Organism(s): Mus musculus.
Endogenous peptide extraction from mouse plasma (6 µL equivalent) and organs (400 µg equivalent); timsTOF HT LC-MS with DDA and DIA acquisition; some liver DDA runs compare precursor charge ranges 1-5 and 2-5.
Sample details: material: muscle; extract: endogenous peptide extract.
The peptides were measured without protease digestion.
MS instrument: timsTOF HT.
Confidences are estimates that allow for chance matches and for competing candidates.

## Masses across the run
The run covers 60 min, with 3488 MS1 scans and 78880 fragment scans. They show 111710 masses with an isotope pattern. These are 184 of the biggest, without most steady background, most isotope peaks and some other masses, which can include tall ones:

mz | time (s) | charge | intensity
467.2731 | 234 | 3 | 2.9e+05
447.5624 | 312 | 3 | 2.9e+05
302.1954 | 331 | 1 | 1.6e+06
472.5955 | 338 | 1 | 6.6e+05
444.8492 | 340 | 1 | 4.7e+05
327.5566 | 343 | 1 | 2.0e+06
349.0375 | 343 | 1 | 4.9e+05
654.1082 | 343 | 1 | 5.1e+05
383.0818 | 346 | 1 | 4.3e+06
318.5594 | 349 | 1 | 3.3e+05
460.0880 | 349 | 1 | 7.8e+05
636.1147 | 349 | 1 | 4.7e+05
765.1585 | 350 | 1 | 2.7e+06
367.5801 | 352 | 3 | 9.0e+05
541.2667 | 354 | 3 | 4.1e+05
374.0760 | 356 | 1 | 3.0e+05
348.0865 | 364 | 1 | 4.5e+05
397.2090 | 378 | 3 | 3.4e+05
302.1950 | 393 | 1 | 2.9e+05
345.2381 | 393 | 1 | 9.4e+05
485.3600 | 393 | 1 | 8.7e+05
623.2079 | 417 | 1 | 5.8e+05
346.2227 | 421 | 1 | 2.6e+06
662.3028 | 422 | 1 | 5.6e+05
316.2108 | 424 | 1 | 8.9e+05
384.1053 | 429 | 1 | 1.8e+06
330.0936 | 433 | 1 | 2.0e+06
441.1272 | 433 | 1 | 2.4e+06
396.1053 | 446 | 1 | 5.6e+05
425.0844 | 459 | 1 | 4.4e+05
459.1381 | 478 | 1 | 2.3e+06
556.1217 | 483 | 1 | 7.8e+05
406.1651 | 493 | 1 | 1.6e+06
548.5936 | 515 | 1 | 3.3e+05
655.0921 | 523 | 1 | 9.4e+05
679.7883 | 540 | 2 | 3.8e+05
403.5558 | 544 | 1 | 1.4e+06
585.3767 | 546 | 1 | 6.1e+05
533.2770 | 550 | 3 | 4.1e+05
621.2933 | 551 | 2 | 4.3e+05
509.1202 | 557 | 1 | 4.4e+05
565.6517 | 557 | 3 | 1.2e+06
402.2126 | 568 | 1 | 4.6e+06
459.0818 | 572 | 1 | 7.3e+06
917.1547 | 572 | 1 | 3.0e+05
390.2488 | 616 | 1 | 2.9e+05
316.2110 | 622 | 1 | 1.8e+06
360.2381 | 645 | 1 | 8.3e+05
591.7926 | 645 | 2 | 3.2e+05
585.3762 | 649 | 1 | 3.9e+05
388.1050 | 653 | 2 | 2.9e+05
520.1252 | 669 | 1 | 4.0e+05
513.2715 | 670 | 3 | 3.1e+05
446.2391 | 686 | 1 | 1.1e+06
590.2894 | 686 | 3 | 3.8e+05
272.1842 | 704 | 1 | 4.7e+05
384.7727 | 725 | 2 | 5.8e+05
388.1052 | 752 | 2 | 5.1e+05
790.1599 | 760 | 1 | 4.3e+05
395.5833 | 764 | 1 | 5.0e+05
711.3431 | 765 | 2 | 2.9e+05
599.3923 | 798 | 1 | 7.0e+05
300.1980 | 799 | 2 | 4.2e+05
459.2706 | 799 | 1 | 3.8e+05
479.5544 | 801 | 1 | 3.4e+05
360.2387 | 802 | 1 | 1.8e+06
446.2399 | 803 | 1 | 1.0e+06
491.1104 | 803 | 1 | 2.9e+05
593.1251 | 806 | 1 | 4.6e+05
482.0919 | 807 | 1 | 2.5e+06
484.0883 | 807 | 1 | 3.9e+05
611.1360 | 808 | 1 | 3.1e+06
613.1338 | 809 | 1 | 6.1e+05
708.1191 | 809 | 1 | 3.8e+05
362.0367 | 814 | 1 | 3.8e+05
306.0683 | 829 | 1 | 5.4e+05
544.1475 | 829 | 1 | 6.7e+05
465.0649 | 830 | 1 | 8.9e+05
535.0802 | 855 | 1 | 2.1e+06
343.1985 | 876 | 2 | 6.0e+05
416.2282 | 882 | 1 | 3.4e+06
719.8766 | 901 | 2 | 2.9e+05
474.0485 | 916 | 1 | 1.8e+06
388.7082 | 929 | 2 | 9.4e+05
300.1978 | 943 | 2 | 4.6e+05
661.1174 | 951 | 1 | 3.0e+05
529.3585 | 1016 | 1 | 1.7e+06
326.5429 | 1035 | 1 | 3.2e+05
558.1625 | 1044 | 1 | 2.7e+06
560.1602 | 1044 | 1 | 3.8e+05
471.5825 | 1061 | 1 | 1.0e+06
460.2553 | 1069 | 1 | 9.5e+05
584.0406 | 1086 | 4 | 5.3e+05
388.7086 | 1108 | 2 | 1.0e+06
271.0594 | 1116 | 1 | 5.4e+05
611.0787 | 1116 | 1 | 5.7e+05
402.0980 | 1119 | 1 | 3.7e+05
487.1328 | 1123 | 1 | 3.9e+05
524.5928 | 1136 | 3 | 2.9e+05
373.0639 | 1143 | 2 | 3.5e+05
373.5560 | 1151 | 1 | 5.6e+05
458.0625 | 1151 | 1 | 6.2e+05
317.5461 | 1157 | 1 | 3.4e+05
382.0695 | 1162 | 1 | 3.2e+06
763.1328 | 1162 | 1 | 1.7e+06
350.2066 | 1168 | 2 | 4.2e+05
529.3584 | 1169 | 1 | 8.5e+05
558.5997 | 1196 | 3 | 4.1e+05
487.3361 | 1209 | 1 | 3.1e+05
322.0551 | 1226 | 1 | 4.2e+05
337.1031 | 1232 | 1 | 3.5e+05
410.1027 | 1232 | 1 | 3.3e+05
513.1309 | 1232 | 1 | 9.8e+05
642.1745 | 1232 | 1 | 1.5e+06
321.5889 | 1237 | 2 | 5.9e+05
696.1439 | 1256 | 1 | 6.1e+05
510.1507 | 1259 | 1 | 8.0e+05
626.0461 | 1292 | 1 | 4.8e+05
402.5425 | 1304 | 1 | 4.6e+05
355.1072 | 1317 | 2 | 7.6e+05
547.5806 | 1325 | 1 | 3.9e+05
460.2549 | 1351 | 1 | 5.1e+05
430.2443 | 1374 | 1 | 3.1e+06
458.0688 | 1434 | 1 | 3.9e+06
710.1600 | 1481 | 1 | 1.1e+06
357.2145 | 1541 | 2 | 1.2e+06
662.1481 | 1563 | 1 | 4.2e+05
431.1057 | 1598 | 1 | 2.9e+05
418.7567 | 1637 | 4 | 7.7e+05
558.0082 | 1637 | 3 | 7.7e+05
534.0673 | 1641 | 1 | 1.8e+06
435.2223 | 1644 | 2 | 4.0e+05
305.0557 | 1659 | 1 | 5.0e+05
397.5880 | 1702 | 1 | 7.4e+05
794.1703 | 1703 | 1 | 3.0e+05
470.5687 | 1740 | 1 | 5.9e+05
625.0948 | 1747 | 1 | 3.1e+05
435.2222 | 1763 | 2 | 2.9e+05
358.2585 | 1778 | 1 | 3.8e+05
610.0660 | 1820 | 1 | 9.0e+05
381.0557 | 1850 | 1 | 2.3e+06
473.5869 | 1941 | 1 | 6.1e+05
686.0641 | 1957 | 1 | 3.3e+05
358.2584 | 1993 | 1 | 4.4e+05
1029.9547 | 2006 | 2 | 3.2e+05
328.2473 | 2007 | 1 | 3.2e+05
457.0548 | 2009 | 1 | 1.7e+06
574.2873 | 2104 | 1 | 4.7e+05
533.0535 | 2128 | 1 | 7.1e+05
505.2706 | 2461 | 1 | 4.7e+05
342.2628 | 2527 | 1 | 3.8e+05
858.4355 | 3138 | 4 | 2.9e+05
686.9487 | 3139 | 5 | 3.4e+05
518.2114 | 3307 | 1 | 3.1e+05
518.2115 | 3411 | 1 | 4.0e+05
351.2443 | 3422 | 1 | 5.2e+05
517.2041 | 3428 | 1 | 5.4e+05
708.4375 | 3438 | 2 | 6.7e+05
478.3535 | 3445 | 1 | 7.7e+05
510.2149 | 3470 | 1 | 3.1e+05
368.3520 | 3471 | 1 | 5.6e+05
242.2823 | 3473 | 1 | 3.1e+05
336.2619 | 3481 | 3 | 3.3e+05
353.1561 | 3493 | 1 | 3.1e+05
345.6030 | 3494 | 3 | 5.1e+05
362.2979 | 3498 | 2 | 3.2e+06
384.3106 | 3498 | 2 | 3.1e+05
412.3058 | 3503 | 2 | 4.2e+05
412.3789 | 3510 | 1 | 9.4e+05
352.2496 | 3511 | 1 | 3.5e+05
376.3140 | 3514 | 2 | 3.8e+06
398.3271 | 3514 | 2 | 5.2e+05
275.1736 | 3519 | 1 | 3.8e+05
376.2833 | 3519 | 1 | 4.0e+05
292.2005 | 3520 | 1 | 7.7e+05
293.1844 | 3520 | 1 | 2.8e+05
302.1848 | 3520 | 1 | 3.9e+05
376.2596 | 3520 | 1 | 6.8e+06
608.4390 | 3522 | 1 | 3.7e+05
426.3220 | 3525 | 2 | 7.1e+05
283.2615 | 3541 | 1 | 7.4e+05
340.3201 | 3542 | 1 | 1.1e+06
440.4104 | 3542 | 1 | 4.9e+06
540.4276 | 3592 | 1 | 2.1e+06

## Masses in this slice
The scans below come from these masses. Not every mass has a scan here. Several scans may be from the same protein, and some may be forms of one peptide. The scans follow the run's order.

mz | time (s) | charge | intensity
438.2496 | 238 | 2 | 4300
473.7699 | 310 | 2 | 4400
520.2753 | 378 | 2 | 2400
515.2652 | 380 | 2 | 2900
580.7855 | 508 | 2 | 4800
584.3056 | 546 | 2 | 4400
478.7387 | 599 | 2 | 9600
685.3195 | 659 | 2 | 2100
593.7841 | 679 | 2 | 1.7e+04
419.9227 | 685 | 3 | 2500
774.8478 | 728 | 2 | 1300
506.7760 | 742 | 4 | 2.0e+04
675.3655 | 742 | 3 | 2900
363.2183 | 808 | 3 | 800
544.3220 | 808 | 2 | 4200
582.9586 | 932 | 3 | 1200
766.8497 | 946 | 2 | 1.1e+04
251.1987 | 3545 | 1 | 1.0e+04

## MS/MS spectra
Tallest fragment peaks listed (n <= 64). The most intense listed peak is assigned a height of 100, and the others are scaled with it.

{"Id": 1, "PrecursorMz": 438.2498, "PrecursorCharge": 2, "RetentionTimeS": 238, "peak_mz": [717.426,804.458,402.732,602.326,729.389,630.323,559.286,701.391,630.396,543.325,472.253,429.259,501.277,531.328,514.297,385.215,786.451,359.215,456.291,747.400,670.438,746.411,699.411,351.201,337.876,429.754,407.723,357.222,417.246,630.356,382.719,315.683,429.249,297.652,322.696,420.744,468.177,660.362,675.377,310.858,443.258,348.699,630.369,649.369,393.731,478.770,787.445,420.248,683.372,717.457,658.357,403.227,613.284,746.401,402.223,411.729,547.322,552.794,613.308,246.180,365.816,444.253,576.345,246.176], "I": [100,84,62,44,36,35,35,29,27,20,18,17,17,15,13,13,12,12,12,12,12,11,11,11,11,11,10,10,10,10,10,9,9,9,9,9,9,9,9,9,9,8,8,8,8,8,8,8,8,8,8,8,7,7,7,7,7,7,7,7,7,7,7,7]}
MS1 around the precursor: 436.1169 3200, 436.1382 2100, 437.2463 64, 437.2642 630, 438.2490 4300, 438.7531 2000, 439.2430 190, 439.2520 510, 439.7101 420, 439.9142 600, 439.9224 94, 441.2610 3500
First choice: ASSVREVK (confidence 0.99)
Source protein: Titin (Ttn, A2ASS6)
Marked peaks: 246.180 [y2]; 359.215 [y6++]; 393.731 [y7-H2O++]; 402.732 [y7++]; 429.249 [p-H2O++]; 472.253 [int. SVRE]; 501.277 [b5]; 514.297 [y4-NH3]; 531.328 [y4]; 602.326 [a6]; 613.284 [b6-NH3]; 630.323 [b6]; 630.396 [y5]; 699.411 [y6-H2O]; 701.391 [a7]; 717.426 [y6]; 729.389 [b7]; 786.451 [y7-H2O]; 787.445 [y7-NH3]; 804.458 [y7]

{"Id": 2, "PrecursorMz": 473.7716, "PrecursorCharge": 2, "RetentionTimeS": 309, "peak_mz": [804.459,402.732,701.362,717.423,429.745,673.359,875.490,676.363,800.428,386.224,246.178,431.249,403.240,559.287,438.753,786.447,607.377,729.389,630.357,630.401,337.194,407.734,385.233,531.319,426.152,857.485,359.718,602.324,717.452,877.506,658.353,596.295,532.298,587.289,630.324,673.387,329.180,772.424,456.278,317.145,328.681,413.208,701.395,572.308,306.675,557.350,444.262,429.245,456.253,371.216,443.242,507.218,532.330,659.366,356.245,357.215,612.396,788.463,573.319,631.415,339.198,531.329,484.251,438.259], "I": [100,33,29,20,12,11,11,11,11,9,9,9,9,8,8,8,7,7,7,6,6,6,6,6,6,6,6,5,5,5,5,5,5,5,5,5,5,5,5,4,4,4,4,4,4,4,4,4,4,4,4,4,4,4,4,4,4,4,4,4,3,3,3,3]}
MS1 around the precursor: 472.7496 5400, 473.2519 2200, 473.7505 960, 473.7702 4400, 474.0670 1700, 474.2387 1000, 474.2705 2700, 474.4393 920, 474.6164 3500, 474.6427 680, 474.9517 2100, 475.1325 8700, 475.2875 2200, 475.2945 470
Against scan 1, the neutral mass is about 71.04 Da heavier. Recurring here: that scan's y2, y4, y5, y6, y7 and y7++. Moved by the same mass: scan 1's b5 to 572.308 (b6 here), b6 to 701.362 (b7 here), b7 to 800.428 (b8 here).
First choice: AASSVREVK (confidence 0.99)
Source protein: Titin (Ttn, A2ASS6)
Marked peaks: 246.178 [y2]; 317.145 [b4]; 357.215 [y3-H2O]; 402.732 [y7++]; 429.245 [y8-H2O++]; 429.745 [y8-NH3++]; 438.259 [y8++]; 531.329 [y4]; 572.308 [b6]; 630.401 [y5]; 673.359 [a7]; 701.362 [b7]; 717.423 [y6]; 786.447 [y7-H2O]; 800.428 [b8]; 804.459 [y7]; 857.485 [y8-H2O]; 875.490 [y8]

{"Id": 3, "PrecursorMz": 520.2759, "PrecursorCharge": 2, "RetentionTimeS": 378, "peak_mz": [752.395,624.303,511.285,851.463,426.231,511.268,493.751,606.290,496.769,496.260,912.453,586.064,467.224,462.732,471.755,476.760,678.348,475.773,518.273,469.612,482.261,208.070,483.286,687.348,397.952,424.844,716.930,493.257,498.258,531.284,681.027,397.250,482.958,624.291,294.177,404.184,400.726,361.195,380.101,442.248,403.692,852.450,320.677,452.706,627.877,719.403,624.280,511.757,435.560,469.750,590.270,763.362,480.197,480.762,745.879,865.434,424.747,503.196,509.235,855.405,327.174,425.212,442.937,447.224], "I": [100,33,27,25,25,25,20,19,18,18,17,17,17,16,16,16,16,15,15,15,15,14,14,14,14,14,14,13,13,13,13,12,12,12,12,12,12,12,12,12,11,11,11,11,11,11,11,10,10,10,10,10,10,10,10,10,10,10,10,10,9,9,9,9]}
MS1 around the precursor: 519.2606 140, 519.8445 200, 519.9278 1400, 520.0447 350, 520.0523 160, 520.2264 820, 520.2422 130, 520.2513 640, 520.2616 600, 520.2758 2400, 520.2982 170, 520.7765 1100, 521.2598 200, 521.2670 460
First choice: STVKDTNFK (confidence 0.99)
Source protein: Titin (Ttn, A2ASS6)
Marked peaks: 294.177 [y2]; 426.231 [y7++]; 447.224 [b8++]; 476.760 [y8++]; 511.268 [p-H2O++]; 511.757 [p-NH3++]; 531.284 [b5]; 606.290 [y5-H2O]; 624.303 [y5]; 752.395 [y6]; 851.463 [y7]

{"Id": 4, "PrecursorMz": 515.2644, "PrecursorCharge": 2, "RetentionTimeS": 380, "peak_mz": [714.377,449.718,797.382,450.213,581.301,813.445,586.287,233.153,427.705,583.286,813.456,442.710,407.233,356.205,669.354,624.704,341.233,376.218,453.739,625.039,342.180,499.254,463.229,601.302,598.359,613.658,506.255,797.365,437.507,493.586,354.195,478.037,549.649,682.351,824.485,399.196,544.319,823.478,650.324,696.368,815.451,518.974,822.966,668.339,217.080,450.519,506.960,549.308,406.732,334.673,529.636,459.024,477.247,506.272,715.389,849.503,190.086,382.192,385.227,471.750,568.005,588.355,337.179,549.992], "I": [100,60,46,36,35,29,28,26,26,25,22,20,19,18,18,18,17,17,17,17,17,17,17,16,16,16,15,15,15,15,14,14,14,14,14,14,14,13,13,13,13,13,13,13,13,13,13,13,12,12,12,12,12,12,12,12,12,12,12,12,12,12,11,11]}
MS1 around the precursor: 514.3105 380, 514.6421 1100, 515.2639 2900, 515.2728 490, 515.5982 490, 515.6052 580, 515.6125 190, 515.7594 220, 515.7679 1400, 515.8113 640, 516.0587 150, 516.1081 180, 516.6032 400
First choice: SEVKSHETL (confidence 0.99)
Source protein: Titin (Ttn, A2ASS6)
Marked peaks: 217.080 [b2]; 233.153 [y2]; 334.673 [b6++]; 399.196 [b7++]; 407.233 [y7++]; 449.718 [b8++]; 471.750 [y8++]; 499.254 [y4]; 506.255 [p-H2O++]; 586.287 [y5]; 650.324 [b6-H2O]; 668.339 [b6]; 696.368 [y6-H2O]; 714.377 [y6]; 797.382 [b7]; 813.445 [y7]

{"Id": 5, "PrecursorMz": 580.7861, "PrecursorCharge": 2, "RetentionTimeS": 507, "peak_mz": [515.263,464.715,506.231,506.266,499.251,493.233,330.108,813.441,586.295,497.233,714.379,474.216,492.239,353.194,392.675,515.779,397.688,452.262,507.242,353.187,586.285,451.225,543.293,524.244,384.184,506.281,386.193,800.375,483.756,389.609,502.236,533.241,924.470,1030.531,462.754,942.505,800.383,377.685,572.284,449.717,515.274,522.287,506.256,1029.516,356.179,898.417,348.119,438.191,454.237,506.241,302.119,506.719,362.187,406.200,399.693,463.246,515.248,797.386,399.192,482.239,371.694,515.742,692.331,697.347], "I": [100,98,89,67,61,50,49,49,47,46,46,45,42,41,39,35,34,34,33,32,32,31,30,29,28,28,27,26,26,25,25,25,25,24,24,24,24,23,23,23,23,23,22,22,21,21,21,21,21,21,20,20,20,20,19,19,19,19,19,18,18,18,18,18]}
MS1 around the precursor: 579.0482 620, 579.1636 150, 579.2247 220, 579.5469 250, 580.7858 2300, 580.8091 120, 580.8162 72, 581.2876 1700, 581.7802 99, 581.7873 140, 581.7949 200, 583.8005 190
Against scan 4, this peptide measures about 131.04 Da heavier. The peaks in common include that scan's y4, y5, y6 and y7. Shifted by that mass, divided by the ion's charge: that scan's b2 to 348.119 (b3 here), b7++ to 464.715 (b8++ here).
First choice: MSEVKSHETL (confidence 0.99)
Source protein: Titin (Ttn, A2ASS6)
Marked peaks: 330.108 [b3-H2O]; 348.119 [b3]; 353.194 [int. KSH]; 362.187 [y3]; 452.262 [int. VKSH]; 464.715 [b8++]; 499.251 [y4]; 506.231 [b9-H2O++]; 506.256 [y9-H2O++]; 506.719 [b9-NH3++]; 515.263 [y9++]; 586.285 [y5]; 697.347 [y6-NH3]; 714.379 [y6]; 813.441 [y7]; 924.470 [y8-H2O]; 942.505 [y8]; 1029.516 [y9]

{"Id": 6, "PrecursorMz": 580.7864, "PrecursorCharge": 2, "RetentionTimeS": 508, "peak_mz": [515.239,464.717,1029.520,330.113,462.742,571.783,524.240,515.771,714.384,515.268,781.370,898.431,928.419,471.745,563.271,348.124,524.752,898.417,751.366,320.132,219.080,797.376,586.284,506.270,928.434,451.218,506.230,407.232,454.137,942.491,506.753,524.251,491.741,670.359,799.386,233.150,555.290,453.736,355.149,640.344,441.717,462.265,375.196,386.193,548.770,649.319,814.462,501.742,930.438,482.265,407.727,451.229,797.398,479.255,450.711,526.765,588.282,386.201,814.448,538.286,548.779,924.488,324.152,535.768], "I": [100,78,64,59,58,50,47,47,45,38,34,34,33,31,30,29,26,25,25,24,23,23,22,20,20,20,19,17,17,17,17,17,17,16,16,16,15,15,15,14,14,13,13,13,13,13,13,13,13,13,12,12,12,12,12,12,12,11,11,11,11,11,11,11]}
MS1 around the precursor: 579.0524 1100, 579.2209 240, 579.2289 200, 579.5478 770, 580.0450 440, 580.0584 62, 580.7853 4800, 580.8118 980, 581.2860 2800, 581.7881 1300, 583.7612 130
Same precursor as scan 5 and at about the same time. Recurring here: scan 5's b3, b8++, y5, y6, y8, y9 and y9++.
First choice: MSEVKSHETL (confidence 0.99)
Source protein: Titin (Ttn, A2ASS6)
Marked peaks: 219.080 [b2]; 233.150 [y2]; 320.132 [a3]; 330.113 [b3-H2O]; 348.124 [b3]; 407.232 [y7++]; 462.742 [y8-H2O++]; 464.717 [b8++]; 471.745 [y8++]; 506.230 [b9-H2O++]; 506.753 [y9-NH3++]; 515.239 [b9++]; 515.268 [y9++]; 515.771 [y9++ isotope]; 571.783 [p-H2O++]; 586.284 [y5]; 714.384 [y6]; 781.370 [b7-H2O]; 799.386 [b7]; 924.488 [y8-H2O]; 928.419 [b8]; 942.491 [y8]; 1029.520 [y9]

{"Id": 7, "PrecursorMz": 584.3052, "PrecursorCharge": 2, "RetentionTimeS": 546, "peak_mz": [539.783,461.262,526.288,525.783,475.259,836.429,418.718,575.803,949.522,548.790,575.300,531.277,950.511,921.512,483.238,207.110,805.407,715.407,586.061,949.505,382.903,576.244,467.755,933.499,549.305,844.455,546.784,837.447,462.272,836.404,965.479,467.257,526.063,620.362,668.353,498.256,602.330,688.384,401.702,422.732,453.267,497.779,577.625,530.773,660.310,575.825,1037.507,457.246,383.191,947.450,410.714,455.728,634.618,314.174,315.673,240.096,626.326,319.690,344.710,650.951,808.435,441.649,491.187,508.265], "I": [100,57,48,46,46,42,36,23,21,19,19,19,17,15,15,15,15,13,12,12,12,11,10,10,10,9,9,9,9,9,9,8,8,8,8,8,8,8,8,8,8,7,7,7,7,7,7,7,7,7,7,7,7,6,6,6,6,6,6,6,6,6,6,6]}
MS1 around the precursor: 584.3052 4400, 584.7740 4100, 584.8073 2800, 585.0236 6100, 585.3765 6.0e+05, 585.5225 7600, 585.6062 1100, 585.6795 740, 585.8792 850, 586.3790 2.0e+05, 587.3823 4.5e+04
First choice: SFKRTSELEA (confidence 0.95)
Source protein: Titin (Ttn, A2ASS6)
Marked peaks: 207.110 [a2]; 314.174 [y3-H2O]; 418.718 [b7++]; 467.257 [y8++]; 475.259 [b8++]; 530.773 [b9-H2O++]; 539.783 [b9++]; 575.300 [p-H2O++]; 575.803 [p-H2O++ isotope]; 620.362 [b5]; 805.407 [y7]; 808.435 [a7]; 836.429 [b7]; 921.512 [a8]; 933.499 [y8]; 949.505 [b8]

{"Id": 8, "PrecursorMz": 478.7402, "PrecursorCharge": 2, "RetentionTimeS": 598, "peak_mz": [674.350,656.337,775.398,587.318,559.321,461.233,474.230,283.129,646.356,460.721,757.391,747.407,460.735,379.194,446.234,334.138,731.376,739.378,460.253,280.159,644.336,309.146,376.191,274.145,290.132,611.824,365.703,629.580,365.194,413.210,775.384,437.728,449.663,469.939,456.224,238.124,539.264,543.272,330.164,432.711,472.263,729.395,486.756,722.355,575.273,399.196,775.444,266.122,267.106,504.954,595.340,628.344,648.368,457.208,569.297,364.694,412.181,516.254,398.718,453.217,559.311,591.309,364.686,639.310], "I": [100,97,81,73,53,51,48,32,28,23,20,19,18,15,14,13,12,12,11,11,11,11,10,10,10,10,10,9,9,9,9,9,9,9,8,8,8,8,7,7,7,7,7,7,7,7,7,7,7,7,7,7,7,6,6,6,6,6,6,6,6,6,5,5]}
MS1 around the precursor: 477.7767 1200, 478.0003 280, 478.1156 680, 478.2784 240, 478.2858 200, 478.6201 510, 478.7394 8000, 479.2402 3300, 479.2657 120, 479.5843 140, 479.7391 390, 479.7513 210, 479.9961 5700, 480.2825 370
First choice: TRESLSTY (confidence 0.85)
Source protein: Titin (Ttn, A2ASS6)
Marked peaks: 283.129 [y2]; 379.194 [b7-H2O++]; 446.234 [a4]; 456.224 [b4-H2O]; 457.208 [b4-NH3]; 474.230 [b4]; 559.321 [a5]; 587.318 [b5]; 646.356 [a6]; 656.337 [b6-H2O]; 674.350 [b6]; 747.407 [a7]; 757.391 [b7-H2O]; 775.398 [b7]

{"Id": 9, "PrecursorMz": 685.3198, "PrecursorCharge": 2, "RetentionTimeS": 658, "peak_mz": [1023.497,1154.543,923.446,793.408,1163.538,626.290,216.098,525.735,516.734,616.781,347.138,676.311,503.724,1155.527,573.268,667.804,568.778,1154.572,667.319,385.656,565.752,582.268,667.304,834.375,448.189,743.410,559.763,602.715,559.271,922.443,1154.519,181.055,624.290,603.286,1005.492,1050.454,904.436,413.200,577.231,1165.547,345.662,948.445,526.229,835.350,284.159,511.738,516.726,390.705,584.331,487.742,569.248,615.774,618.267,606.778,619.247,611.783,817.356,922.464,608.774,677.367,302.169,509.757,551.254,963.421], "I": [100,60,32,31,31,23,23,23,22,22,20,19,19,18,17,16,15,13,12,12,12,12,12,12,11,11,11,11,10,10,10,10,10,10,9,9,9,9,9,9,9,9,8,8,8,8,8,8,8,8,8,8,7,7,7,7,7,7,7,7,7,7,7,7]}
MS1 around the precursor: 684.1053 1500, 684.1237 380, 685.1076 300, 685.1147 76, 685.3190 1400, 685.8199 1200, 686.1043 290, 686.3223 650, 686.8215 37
First choice: SQMTETRESLST (confidence 0.99)
Source protein: Titin (Ttn, A2ASS6)
Marked peaks: 216.098 [b2]; 302.169 [y3-H2O]; 347.138 [b3]; 448.189 [b4]; 516.726 [b9-H2O++]; 525.735 [b9++]; 573.268 [b10-H2O++]; 577.231 [b5]; 582.268 [b10++]; 616.781 [b11-H2O++]; 676.311 [p-H2O++]; 793.408 [y7]; 817.356 [b7-NH3]; 834.375 [b7]; 904.436 [y8-H2O]; 922.443 [y8]; 963.421 [b8]; 1005.492 [y9-H2O]; 1023.497 [y9]; 1050.454 [b9]; 1154.543 [y10]; 1163.538 [b10]

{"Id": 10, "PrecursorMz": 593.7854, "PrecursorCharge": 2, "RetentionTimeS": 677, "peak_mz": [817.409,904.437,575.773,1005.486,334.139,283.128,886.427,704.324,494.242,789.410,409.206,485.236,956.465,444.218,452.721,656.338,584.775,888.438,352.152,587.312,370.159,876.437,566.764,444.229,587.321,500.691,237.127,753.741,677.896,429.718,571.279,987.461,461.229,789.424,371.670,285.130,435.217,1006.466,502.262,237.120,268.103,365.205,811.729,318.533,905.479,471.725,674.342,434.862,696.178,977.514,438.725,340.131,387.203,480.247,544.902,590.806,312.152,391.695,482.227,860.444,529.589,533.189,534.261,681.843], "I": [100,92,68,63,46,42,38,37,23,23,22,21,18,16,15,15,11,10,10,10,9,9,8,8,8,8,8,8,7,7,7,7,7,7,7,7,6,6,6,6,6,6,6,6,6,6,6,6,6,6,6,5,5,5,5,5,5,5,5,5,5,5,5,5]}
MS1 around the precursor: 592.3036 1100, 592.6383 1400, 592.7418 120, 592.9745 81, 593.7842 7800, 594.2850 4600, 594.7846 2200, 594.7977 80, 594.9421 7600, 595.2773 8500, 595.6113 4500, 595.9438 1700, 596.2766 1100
Against scan 8, this peptide measures about 230.09 Da heavier. Shared peaks include scan 8's y2. Shifted by that mass: that scan's b4 to 704.324 (b6 here), b5 to 817.409 (b7 here), b6 to 904.437 (b8 here), b7 to 1005.486 (b9 here).
First choice: TETRESLSTY (confidence 0.99)
Source protein: Titin (Ttn, A2ASS6)
Marked peaks: 283.128 [y2]; 352.152 [y3-H2O]; 370.159 [y3]; 409.206 [b7++]; 444.218 [b8-NH3++]; 452.721 [b8++]; 494.242 [b9-H2O++]; 534.261 [y9-H2O++]; 584.775 [p-H2O++]; 704.324 [b6]; 789.410 [a7]; 817.409 [b7]; 876.437 [a8]; 886.427 [b8-H2O]; 904.437 [b8]; 956.465 [y8]; 987.461 [b9-H2O]; 1005.486 [b9]

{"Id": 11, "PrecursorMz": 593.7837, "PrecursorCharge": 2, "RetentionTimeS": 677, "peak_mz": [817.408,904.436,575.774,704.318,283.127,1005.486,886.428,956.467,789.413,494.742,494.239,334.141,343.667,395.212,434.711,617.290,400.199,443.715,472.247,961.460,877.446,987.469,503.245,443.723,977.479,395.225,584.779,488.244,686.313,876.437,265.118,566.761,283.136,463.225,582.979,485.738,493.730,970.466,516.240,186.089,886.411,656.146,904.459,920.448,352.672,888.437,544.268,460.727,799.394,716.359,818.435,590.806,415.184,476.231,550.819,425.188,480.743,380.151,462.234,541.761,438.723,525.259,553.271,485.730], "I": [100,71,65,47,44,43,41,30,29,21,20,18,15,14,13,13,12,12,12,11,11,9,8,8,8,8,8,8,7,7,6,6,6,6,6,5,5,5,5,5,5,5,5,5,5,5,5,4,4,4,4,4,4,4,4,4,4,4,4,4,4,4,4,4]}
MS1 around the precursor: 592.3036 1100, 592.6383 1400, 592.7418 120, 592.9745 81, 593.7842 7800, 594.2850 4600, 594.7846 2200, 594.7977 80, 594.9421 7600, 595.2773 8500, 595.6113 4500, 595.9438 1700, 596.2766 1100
The same precursor as scan 10 and at about the same time. The peaks in common include that scan's b6, b7, b8, b9, y2 and y8.
First choice: TETRESLSTY (confidence 0.99)
Source protein: Titin (Ttn, A2ASS6)
Marked peaks: 265.118 [y2-H2O]; 283.127 [y2]; 400.199 [b7-H2O++]; 443.715 [b8-H2O++]; 488.244 [b4]; 494.239 [b9-H2O++]; 494.742 [b9-H2O++ isotope]; 503.245 [b9++]; 516.240 [int. ETRE]; 584.779 [p-H2O++]; 617.290 [b5]; 686.313 [b6-H2O]; 704.318 [b6]; 789.413 [a7]; 799.394 [b7-H2O]; 817.408 [b7]; 876.437 [a8]; 886.428 [b8-H2O]; 904.436 [b8]; 956.467 [y8]; 987.469 [b9-H2O]; 1005.486 [b9]

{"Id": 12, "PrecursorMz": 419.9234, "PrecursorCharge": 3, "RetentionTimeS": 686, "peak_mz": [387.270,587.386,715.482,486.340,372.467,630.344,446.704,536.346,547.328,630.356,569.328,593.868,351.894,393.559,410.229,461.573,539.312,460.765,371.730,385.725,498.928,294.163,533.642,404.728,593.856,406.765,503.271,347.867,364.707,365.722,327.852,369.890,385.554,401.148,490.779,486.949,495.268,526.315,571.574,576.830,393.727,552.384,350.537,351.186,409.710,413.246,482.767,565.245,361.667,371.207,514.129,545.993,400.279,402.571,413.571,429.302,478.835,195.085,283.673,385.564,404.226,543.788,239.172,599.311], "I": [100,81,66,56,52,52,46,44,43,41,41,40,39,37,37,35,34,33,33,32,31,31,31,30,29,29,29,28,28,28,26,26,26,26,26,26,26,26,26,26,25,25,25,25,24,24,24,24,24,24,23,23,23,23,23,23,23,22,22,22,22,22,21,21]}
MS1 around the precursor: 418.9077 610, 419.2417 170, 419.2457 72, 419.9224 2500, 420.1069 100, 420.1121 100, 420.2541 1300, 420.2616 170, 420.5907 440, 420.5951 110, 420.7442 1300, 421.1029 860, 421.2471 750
First choice: ADDLKKTVIVR (confidence 0.99)
Source protein: Titin (Ttn, A2ASS6)
Marked peaks: 387.270 [y3]; 478.835 [y8++]; 486.340 [y4]; 536.346 [y9++]; 587.386 [y5]; 593.856 [y10++]; 715.482 [y6]

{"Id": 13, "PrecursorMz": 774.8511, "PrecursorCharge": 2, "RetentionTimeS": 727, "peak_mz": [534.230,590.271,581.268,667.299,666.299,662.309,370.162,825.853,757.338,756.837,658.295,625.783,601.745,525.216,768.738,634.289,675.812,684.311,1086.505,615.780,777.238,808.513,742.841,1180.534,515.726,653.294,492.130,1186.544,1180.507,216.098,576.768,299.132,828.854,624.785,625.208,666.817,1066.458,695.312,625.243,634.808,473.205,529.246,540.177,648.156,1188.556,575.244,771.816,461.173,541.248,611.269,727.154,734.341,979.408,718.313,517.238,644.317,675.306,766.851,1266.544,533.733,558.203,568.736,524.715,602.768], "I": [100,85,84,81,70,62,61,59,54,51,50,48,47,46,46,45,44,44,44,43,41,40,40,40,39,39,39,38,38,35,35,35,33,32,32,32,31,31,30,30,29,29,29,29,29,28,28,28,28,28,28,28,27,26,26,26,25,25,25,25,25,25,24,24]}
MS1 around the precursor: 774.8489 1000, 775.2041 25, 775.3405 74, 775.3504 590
Against scan 10, this peptide measures about 362.13 Da heavier. The peaks in common include that scan's y3. Shifted by that mass, divided by the ion's charge: scan 10's b6 to 1066.458 (b9 here), b7++ to 590.271 (b10++ here), b8 to 1266.544 (b11 here).
First choice: SQM(ox)TETRESLSTY (confidence 0.99)
Source protein: Titin (Ttn, A2ASS6)
Marked peaks: 216.098 [b2]; 370.162 [y3]; 524.715 [b9-H2O++]; 525.216 [b9-NH3++]; 533.733 [b9++]; 581.268 [b10-H2O++]; 590.271 [b10++]; 624.785 [b11-H2O++]; 658.295 [y11-H2O++]; 667.299 [y11++]; 675.306 [b12-H2O++]; 684.311 [b12++]; 979.408 [b8]; 1066.458 [b9]; 1186.544 [y10]; 1266.544 [b11]

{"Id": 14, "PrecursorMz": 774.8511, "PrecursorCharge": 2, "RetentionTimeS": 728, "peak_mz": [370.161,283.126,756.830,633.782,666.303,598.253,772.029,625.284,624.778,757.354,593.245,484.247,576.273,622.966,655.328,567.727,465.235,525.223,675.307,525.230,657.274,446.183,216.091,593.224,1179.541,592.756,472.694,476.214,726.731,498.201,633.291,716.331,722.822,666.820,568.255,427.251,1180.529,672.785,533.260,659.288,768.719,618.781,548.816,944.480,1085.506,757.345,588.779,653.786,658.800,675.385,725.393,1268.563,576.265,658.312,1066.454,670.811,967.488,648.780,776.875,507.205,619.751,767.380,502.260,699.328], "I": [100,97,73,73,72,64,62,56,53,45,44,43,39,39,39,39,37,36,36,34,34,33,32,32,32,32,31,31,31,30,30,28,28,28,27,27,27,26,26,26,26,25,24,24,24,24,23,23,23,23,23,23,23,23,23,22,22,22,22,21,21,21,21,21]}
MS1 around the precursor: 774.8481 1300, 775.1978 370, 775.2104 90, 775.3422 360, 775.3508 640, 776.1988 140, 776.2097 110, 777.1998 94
Compared with scan 10, this peptide measures about 362.13 Da heavier. Recurring here: scan 10's y2 and y3. Shifted by that mass, divided by the ion's charge: scan 10's b6 to 1066.454 (b9 here), b7 to 1179.541 (b10 here), b8++ to 633.782 (b11++ here).
First choice: SQM(ox)TETRESLSTY (confidence 0.98)
Source protein: Titin (Ttn, A2ASS6)
Marked peaks: 283.126 [y2]; 370.161 [y3]; 465.235 [y4-H2O]; 525.223 [b9-NH3++]; 593.224 [b5]; 624.778 [b11-H2O++]; 625.284 [b11-NH3++]; 633.782 [b11++]; 658.800 [y11-NH3++]; 675.307 [b12-H2O++]; 699.328 [y6]; 722.822 [y12-NH3++]; 1066.454 [b9]; 1085.506 [y9]; 1179.541 [b10]

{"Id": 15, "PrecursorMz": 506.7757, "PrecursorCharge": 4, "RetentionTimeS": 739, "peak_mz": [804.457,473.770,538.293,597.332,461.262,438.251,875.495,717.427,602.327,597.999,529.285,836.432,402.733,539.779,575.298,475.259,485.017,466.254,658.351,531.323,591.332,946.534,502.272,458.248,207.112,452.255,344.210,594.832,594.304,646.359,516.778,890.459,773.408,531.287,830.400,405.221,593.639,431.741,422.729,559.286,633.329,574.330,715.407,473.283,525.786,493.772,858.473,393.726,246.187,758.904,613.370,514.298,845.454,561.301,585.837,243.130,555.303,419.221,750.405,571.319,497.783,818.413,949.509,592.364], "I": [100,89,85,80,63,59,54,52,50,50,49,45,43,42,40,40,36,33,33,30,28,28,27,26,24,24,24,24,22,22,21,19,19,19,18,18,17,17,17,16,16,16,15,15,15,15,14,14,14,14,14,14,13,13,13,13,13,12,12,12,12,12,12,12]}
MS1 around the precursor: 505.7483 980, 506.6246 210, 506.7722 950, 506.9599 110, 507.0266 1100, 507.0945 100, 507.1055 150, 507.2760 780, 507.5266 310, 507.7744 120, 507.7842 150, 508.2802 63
Against scan 7, the neutral mass is about 856.48 Da heavier. Shared peaks include that scan's b7, b8, b8++ and b9++.
First choice: SFKRTSELEAASSVREVK (confidence 0.99)
Source protein: Titin (Ttn, A2ASS6)
Marked peaks: 207.112 [a2]; 393.726 [y7-H2O++]; 402.733 [y7++]; 438.251 [y8++]; 466.254 [b8-H2O++]; 473.283 [int. KRTS]; 473.770 [y9++]; 475.259 [b8++]; 485.017 [y17++++]; 502.272 [p-H2O++++]; 514.298 [y4-NH3]; 529.285 [y10-H2O++]; 531.323 [y4]; 538.293 [y10++]; 539.779 [b9++]; 575.298 [b10++]; 593.639 [b16+++]; 594.832 [y11++]; 597.332 [y16+++]; 613.370 [y5-NH3]; 646.359 [y17+++]; 717.427 [y6]; 804.457 [y7]; 818.413 [b7-H2O]; 836.432 [b7]; 858.473 [y8-NH3]; 875.495 [y8]; 946.534 [y9]; 949.509 [b8]

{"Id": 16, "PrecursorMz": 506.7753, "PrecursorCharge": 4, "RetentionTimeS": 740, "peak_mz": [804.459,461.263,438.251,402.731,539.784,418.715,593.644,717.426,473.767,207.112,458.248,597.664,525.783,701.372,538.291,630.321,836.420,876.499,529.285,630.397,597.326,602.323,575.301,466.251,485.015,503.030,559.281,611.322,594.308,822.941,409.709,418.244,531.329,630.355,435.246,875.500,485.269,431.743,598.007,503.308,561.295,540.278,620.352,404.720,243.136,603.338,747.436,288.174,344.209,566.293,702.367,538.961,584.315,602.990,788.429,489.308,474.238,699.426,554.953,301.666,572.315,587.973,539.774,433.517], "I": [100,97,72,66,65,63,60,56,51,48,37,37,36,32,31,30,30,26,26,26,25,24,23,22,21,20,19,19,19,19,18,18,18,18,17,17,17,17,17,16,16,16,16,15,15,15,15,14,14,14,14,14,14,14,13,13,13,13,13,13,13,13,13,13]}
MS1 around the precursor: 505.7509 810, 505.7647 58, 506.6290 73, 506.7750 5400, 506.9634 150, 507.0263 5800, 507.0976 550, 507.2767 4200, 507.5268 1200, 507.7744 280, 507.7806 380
Same precursor as scan 15 and at about the same time. Recurring here: scan 15's y7, y7++, y8, y8++, y9++, y10++, y16+++ and y17++++.
First choice: SFKRTSELEAASSVREVK (confidence 0.99)
Source protein: Titin (Ttn, A2ASS6)
Marked peaks: 207.112 [a2]; 243.136 [int. EL]; 402.731 [y7++]; 409.709 [b7-H2O++]; 418.715 [b7++]; 438.251 [y8++]; 466.251 [b8-H2O++]; 473.767 [y9++]; 485.015 [y17++++]; 485.269 [y17++++ isotope]; 529.285 [y10-H2O++]; 531.329 [y4]; 538.291 [y10++]; 539.784 [b9++]; 566.293 [b10-H2O++]; 575.301 [b10++]; 593.644 [b16+++]; 597.326 [y16+++]; 597.664 [y16+++ isotope]; 620.352 [b5]; 630.397 [y5]; 699.426 [y6-H2O]; 717.426 [y6]; 804.459 [y7]; 822.941 [y15-NH3++]; 836.420 [b7]; 875.500 [y8]

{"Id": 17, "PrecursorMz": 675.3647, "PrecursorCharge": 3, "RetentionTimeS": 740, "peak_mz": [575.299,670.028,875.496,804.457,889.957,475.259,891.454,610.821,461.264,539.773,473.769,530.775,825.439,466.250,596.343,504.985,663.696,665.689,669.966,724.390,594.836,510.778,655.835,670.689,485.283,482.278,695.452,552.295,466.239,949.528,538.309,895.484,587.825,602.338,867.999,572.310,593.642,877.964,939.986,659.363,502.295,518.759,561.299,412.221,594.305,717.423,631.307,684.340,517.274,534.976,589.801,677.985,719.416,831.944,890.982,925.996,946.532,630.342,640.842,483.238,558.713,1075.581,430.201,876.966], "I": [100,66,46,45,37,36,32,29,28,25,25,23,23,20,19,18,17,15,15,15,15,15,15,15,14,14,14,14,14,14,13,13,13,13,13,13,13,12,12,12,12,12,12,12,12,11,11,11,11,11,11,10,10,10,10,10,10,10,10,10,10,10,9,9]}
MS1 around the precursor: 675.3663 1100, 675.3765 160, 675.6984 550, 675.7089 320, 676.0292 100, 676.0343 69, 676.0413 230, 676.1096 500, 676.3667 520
Same neutral mass as scan 16, at another charge and at about the same time. Recurring here: scan 16's b9++, b10++, y6, y7, y8 and y9++.
First choice: SFKRTSELEAASSVREVK (confidence 0.99)
Source protein: Titin (Ttn, A2ASS6)
Marked peaks: 466.250 [b8-H2O++]; 473.769 [y9++]; 475.259 [b8++]; 530.775 [b9-H2O++]; 539.773 [b9++]; 575.299 [b10++]; 594.836 [y11++]; 602.338 [b5-H2O]; 610.821 [b11++]; 659.363 [y12++]; 717.423 [y6]; 804.457 [y7]; 825.439 [b15++]; 875.496 [y8]; 889.957 [b16++]; 895.484 [y16++]; 946.532 [y9]; 949.528 [b8]; 1075.581 [y10]

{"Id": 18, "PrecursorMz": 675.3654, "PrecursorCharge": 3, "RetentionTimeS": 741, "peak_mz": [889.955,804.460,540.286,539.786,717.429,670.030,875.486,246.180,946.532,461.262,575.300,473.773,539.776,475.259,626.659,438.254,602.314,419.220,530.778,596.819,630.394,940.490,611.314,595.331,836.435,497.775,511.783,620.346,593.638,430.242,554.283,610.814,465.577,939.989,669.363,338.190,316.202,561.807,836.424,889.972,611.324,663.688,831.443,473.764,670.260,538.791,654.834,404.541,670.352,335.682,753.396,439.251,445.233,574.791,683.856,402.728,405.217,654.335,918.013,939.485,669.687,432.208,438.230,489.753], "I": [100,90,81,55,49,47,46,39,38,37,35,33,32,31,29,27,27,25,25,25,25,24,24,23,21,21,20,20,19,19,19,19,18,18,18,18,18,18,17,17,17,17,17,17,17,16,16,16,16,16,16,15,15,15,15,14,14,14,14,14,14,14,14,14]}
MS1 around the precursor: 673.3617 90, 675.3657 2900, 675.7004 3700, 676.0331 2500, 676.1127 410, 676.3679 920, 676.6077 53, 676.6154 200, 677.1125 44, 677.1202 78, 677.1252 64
Same neutral mass as scan 15, at another charge and at about the same time. Shared peaks include scan 15's b10++, y6, y7, y7++, y8, y8++, y9 and y9++.
First choice: SFKRTSELEAASSVREVK (confidence 0.99)
Source protein: Titin (Ttn, A2ASS6)
Marked peaks: 246.180 [y2]; 402.728 [y7++]; 430.242 [int. SSVR]; 438.254 [y8++]; 473.773 [y9++]; 475.259 [b8++]; 530.778 [b9-H2O++]; 539.776 [b9++]; 575.300 [b10++]; 602.314 [b11-NH3++]; 610.814 [b11++]; 611.314 [b11++ isotope]; 620.346 [b5]; 630.394 [y5]; 654.335 [b12++]; 654.834 [b12++ isotope]; 669.363 [p-H2O+++]; 669.687 [p-NH3+++]; 717.429 [y6]; 753.396 [y14++]; 804.460 [y7]; 831.443 [y15++]; 836.424 [b7]; 875.486 [y8]; 889.955 [b16++]; 939.485 [b17++]; 939.989 [b17++ isotope]; 940.490 [b17++ 2nd isotope]; 946.532 [y9]

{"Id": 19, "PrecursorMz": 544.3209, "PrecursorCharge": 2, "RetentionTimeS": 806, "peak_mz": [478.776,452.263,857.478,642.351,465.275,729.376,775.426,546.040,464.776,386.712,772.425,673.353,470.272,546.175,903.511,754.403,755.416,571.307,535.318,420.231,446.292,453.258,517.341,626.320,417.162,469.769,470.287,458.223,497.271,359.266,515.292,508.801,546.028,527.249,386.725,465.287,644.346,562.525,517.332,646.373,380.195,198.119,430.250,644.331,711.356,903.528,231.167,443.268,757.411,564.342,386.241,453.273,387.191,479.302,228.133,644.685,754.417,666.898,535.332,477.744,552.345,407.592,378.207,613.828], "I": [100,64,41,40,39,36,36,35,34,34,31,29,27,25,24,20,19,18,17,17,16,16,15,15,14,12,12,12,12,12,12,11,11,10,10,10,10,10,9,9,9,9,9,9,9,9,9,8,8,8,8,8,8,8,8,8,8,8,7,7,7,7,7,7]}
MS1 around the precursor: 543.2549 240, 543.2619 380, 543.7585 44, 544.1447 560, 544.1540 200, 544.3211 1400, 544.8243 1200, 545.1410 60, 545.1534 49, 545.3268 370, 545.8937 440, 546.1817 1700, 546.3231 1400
First choice: AIKEEASKVL (confidence 0.99)
Source protein: Titin (Ttn, A2ASS6)
Marked peaks: 231.167 [y2]; 359.266 [y3]; 386.241 [int. ASKV]; 417.162 [int. EEAS]; 420.231 [b8-H2O++]; 446.292 [y4]; 452.263 [y8++]; 458.223 [int. KEEA]; 469.769 [b9-H2O++]; 478.776 [b9++]; 508.801 [y9++]; 517.332 [y5]; 535.318 [p-H2O++]; 571.307 [b5]; 642.351 [b6]; 646.373 [y6]; 711.356 [b7-H2O]; 729.376 [b7]; 757.411 [y7-H2O]; 775.426 [y7]; 857.478 [b8]; 903.511 [y8]

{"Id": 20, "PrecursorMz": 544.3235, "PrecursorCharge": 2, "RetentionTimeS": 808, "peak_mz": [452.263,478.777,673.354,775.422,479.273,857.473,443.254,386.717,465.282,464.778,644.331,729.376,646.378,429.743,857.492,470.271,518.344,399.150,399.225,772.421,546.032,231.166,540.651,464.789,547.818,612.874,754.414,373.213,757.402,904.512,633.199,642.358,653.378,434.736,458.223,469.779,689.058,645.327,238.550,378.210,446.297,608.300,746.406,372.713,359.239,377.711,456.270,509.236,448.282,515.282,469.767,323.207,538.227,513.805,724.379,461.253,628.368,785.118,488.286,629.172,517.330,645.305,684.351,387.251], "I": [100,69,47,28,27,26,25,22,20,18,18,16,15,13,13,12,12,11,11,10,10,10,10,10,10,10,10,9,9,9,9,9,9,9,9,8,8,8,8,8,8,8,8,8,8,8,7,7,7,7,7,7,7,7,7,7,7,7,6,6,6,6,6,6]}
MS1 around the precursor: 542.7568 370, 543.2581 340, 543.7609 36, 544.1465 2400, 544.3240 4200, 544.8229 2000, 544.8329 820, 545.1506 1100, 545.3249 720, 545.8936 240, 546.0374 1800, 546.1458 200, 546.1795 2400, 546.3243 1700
The same precursor as scan 19 and at about the same time. Recurring here: that scan's b8, b9++, y2, y4, y5, y6, y7 and y8++.
First choice: AIKEEASKVL (confidence 0.99)
Source protein: Titin (Ttn, A2ASS6)
Marked peaks: 231.166 [y2]; 443.254 [y8-H2O++]; 446.297 [y4]; 452.263 [y8++]; 458.223 [int. KEEA]; 469.767 [b9-H2O++]; 478.777 [b9++]; 517.330 [y5]; 628.368 [y6-H2O]; 642.358 [b6]; 646.378 [y6]; 729.376 [b7]; 757.402 [y7-H2O]; 775.422 [y7]; 857.473 [b8]

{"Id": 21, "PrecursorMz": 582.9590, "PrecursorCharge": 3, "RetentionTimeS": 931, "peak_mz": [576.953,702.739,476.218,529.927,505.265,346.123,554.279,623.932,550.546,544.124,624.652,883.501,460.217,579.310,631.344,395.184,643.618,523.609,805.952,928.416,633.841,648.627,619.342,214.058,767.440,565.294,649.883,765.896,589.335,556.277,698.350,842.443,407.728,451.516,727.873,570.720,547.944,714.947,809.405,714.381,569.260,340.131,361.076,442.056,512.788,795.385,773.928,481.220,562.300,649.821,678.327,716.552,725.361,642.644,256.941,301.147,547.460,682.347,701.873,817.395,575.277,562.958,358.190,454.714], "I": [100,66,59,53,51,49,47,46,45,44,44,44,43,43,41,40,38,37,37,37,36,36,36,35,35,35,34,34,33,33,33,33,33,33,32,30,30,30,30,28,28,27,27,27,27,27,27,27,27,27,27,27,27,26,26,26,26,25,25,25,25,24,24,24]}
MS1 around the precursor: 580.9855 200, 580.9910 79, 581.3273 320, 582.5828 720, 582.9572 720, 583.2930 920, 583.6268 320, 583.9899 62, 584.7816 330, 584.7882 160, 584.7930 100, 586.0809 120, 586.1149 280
First choice: SEEIKMSEVKSHETL (confidence 0.60)
Source protein: Titin (Ttn, A2ASS6), if the peptide is right
Marked peaks: 346.123 [b3]; 576.953 [p-H2O+++]; 714.381 [y6]; 765.896 [y13++]

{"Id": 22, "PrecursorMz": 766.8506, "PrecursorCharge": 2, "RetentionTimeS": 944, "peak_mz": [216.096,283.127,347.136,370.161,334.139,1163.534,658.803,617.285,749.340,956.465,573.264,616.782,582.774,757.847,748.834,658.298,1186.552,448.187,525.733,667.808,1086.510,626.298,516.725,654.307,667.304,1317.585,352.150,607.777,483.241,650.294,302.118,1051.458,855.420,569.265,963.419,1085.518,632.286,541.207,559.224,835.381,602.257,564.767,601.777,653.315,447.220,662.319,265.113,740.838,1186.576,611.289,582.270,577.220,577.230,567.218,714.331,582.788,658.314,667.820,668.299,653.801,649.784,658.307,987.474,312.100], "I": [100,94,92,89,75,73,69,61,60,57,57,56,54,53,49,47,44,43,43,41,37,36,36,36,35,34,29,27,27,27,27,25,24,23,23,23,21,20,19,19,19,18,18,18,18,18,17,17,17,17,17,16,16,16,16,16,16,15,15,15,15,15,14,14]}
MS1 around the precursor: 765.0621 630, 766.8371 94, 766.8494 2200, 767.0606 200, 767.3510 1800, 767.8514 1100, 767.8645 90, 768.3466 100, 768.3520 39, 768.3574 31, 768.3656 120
Against scan 13, the neutral mass is about 16.00 Da lighter. Recurring here: that scan's b2, y3 and y10. Shifted by that mass, divided by the ion's charge: that scan's b8 to 963.419, b9++ to 525.733, b10++ to 582.270.
First choice: SQMTETRESLSTY (confidence 0.99)
Source protein: Titin (Ttn, A2ASS6)
Marked peaks: 216.096 [b2]; 265.113 [y2-H2O]; 283.127 [y2]; 347.136 [b3]; 352.150 [y3-H2O]; 370.161 [y3]; 448.187 [b4]; 483.241 [y4]; 516.725 [b9-H2O++]; 525.733 [b9++]; 559.224 [b5-H2O]; 573.264 [b10-H2O++]; 577.230 [b5]; 582.270 [b10++]; 616.782 [b11-H2O++]; 617.285 [b11-NH3++]; 650.294 [y11-H2O++]; 667.304 [b12-H2O++]; 667.808 [b12-NH3++]; 714.331 [y12-H2O++]; 757.847 [p-H2O++]; 855.420 [y7]; 956.465 [y8]; 963.419 [b8]; 1085.518 [y9]; 1163.534 [b10]; 1186.552 [y10]; 1317.585 [y11]

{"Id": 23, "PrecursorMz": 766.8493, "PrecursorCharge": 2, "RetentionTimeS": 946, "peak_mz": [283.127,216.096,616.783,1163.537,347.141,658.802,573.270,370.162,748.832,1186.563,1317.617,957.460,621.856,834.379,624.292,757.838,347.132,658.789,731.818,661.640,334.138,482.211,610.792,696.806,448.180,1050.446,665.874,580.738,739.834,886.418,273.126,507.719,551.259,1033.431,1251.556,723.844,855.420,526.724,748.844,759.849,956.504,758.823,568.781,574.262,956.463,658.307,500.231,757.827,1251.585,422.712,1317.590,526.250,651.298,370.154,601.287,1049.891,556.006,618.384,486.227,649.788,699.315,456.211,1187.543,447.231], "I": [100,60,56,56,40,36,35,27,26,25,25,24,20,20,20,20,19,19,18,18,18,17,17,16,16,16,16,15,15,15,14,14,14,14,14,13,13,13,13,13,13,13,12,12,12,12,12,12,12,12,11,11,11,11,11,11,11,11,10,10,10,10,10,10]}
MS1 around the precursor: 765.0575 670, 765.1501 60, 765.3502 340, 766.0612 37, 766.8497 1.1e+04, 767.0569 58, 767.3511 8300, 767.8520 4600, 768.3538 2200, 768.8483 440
The same precursor as scan 22 and at about the same time. The peaks in common include scan 22's b4, b10, y2, y3, y7, y8, y10 and y11.
First choice: SQMTETRESLSTY (confidence 0.99)
Source protein: Titin (Ttn, A2ASS6)
Marked peaks: 216.096 [b2]; 283.127 [y2]; 347.141 [b3]; 370.162 [y3]; 448.180 [b4]; 482.211 [b8++]; 573.270 [b10-H2O++]; 616.783 [b11-H2O++]; 699.315 [y6]; 757.838 [p-H2O++]; 834.379 [b7]; 855.420 [y7]; 956.463 [y8]; 1033.431 [b9-NH3]; 1050.446 [b9]; 1163.537 [b10]; 1186.563 [y10]; 1317.590 [y11]

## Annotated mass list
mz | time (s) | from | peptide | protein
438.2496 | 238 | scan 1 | ASSVREVK | Ttn
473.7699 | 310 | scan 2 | AASSVREVK | Ttn
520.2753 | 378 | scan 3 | STVKDTNFK | Ttn
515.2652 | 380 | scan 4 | SEVKSHETL | Ttn
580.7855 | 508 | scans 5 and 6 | MSEVKSHETL | Ttn
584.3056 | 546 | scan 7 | SFKRTSELEA | Ttn
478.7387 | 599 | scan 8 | TRESLSTY | Ttn
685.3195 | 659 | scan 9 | SQMTETRESLST | Ttn
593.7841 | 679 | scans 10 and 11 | TETRESLSTY | Ttn
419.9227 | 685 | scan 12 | ADDLKKTVIVR | Ttn
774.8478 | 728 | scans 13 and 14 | SQM(ox)TETRESLSTY | Ttn
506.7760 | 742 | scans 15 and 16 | SFKRTSELEAASSVREVK | Ttn
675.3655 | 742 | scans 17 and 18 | SFKRTSELEAASSVREVK | Ttn
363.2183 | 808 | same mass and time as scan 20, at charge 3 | AIKEEASKVL | Ttn
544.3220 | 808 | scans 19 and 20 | AIKEEASKVL | Ttn
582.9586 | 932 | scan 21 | SEEIKMSEVKSHETL (uncertain) | Ttn, if the peptide is right
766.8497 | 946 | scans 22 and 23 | SQMTETRESLSTY | Ttn
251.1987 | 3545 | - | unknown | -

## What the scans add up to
- Scans 1, 2, 3, 4, 5, 6, 7, 8, 9, 10, 11, 12, 13, 14, 15, 16, 17, 18, 19, 20, 22 and 23: 13 peptides of Titin (Ttn, A2ASS6). These scans cover residues 15624-15632, 31238-31248, 34287-34317 and 34773-34792 of its 35213 residues. Scan 21 may belong here too.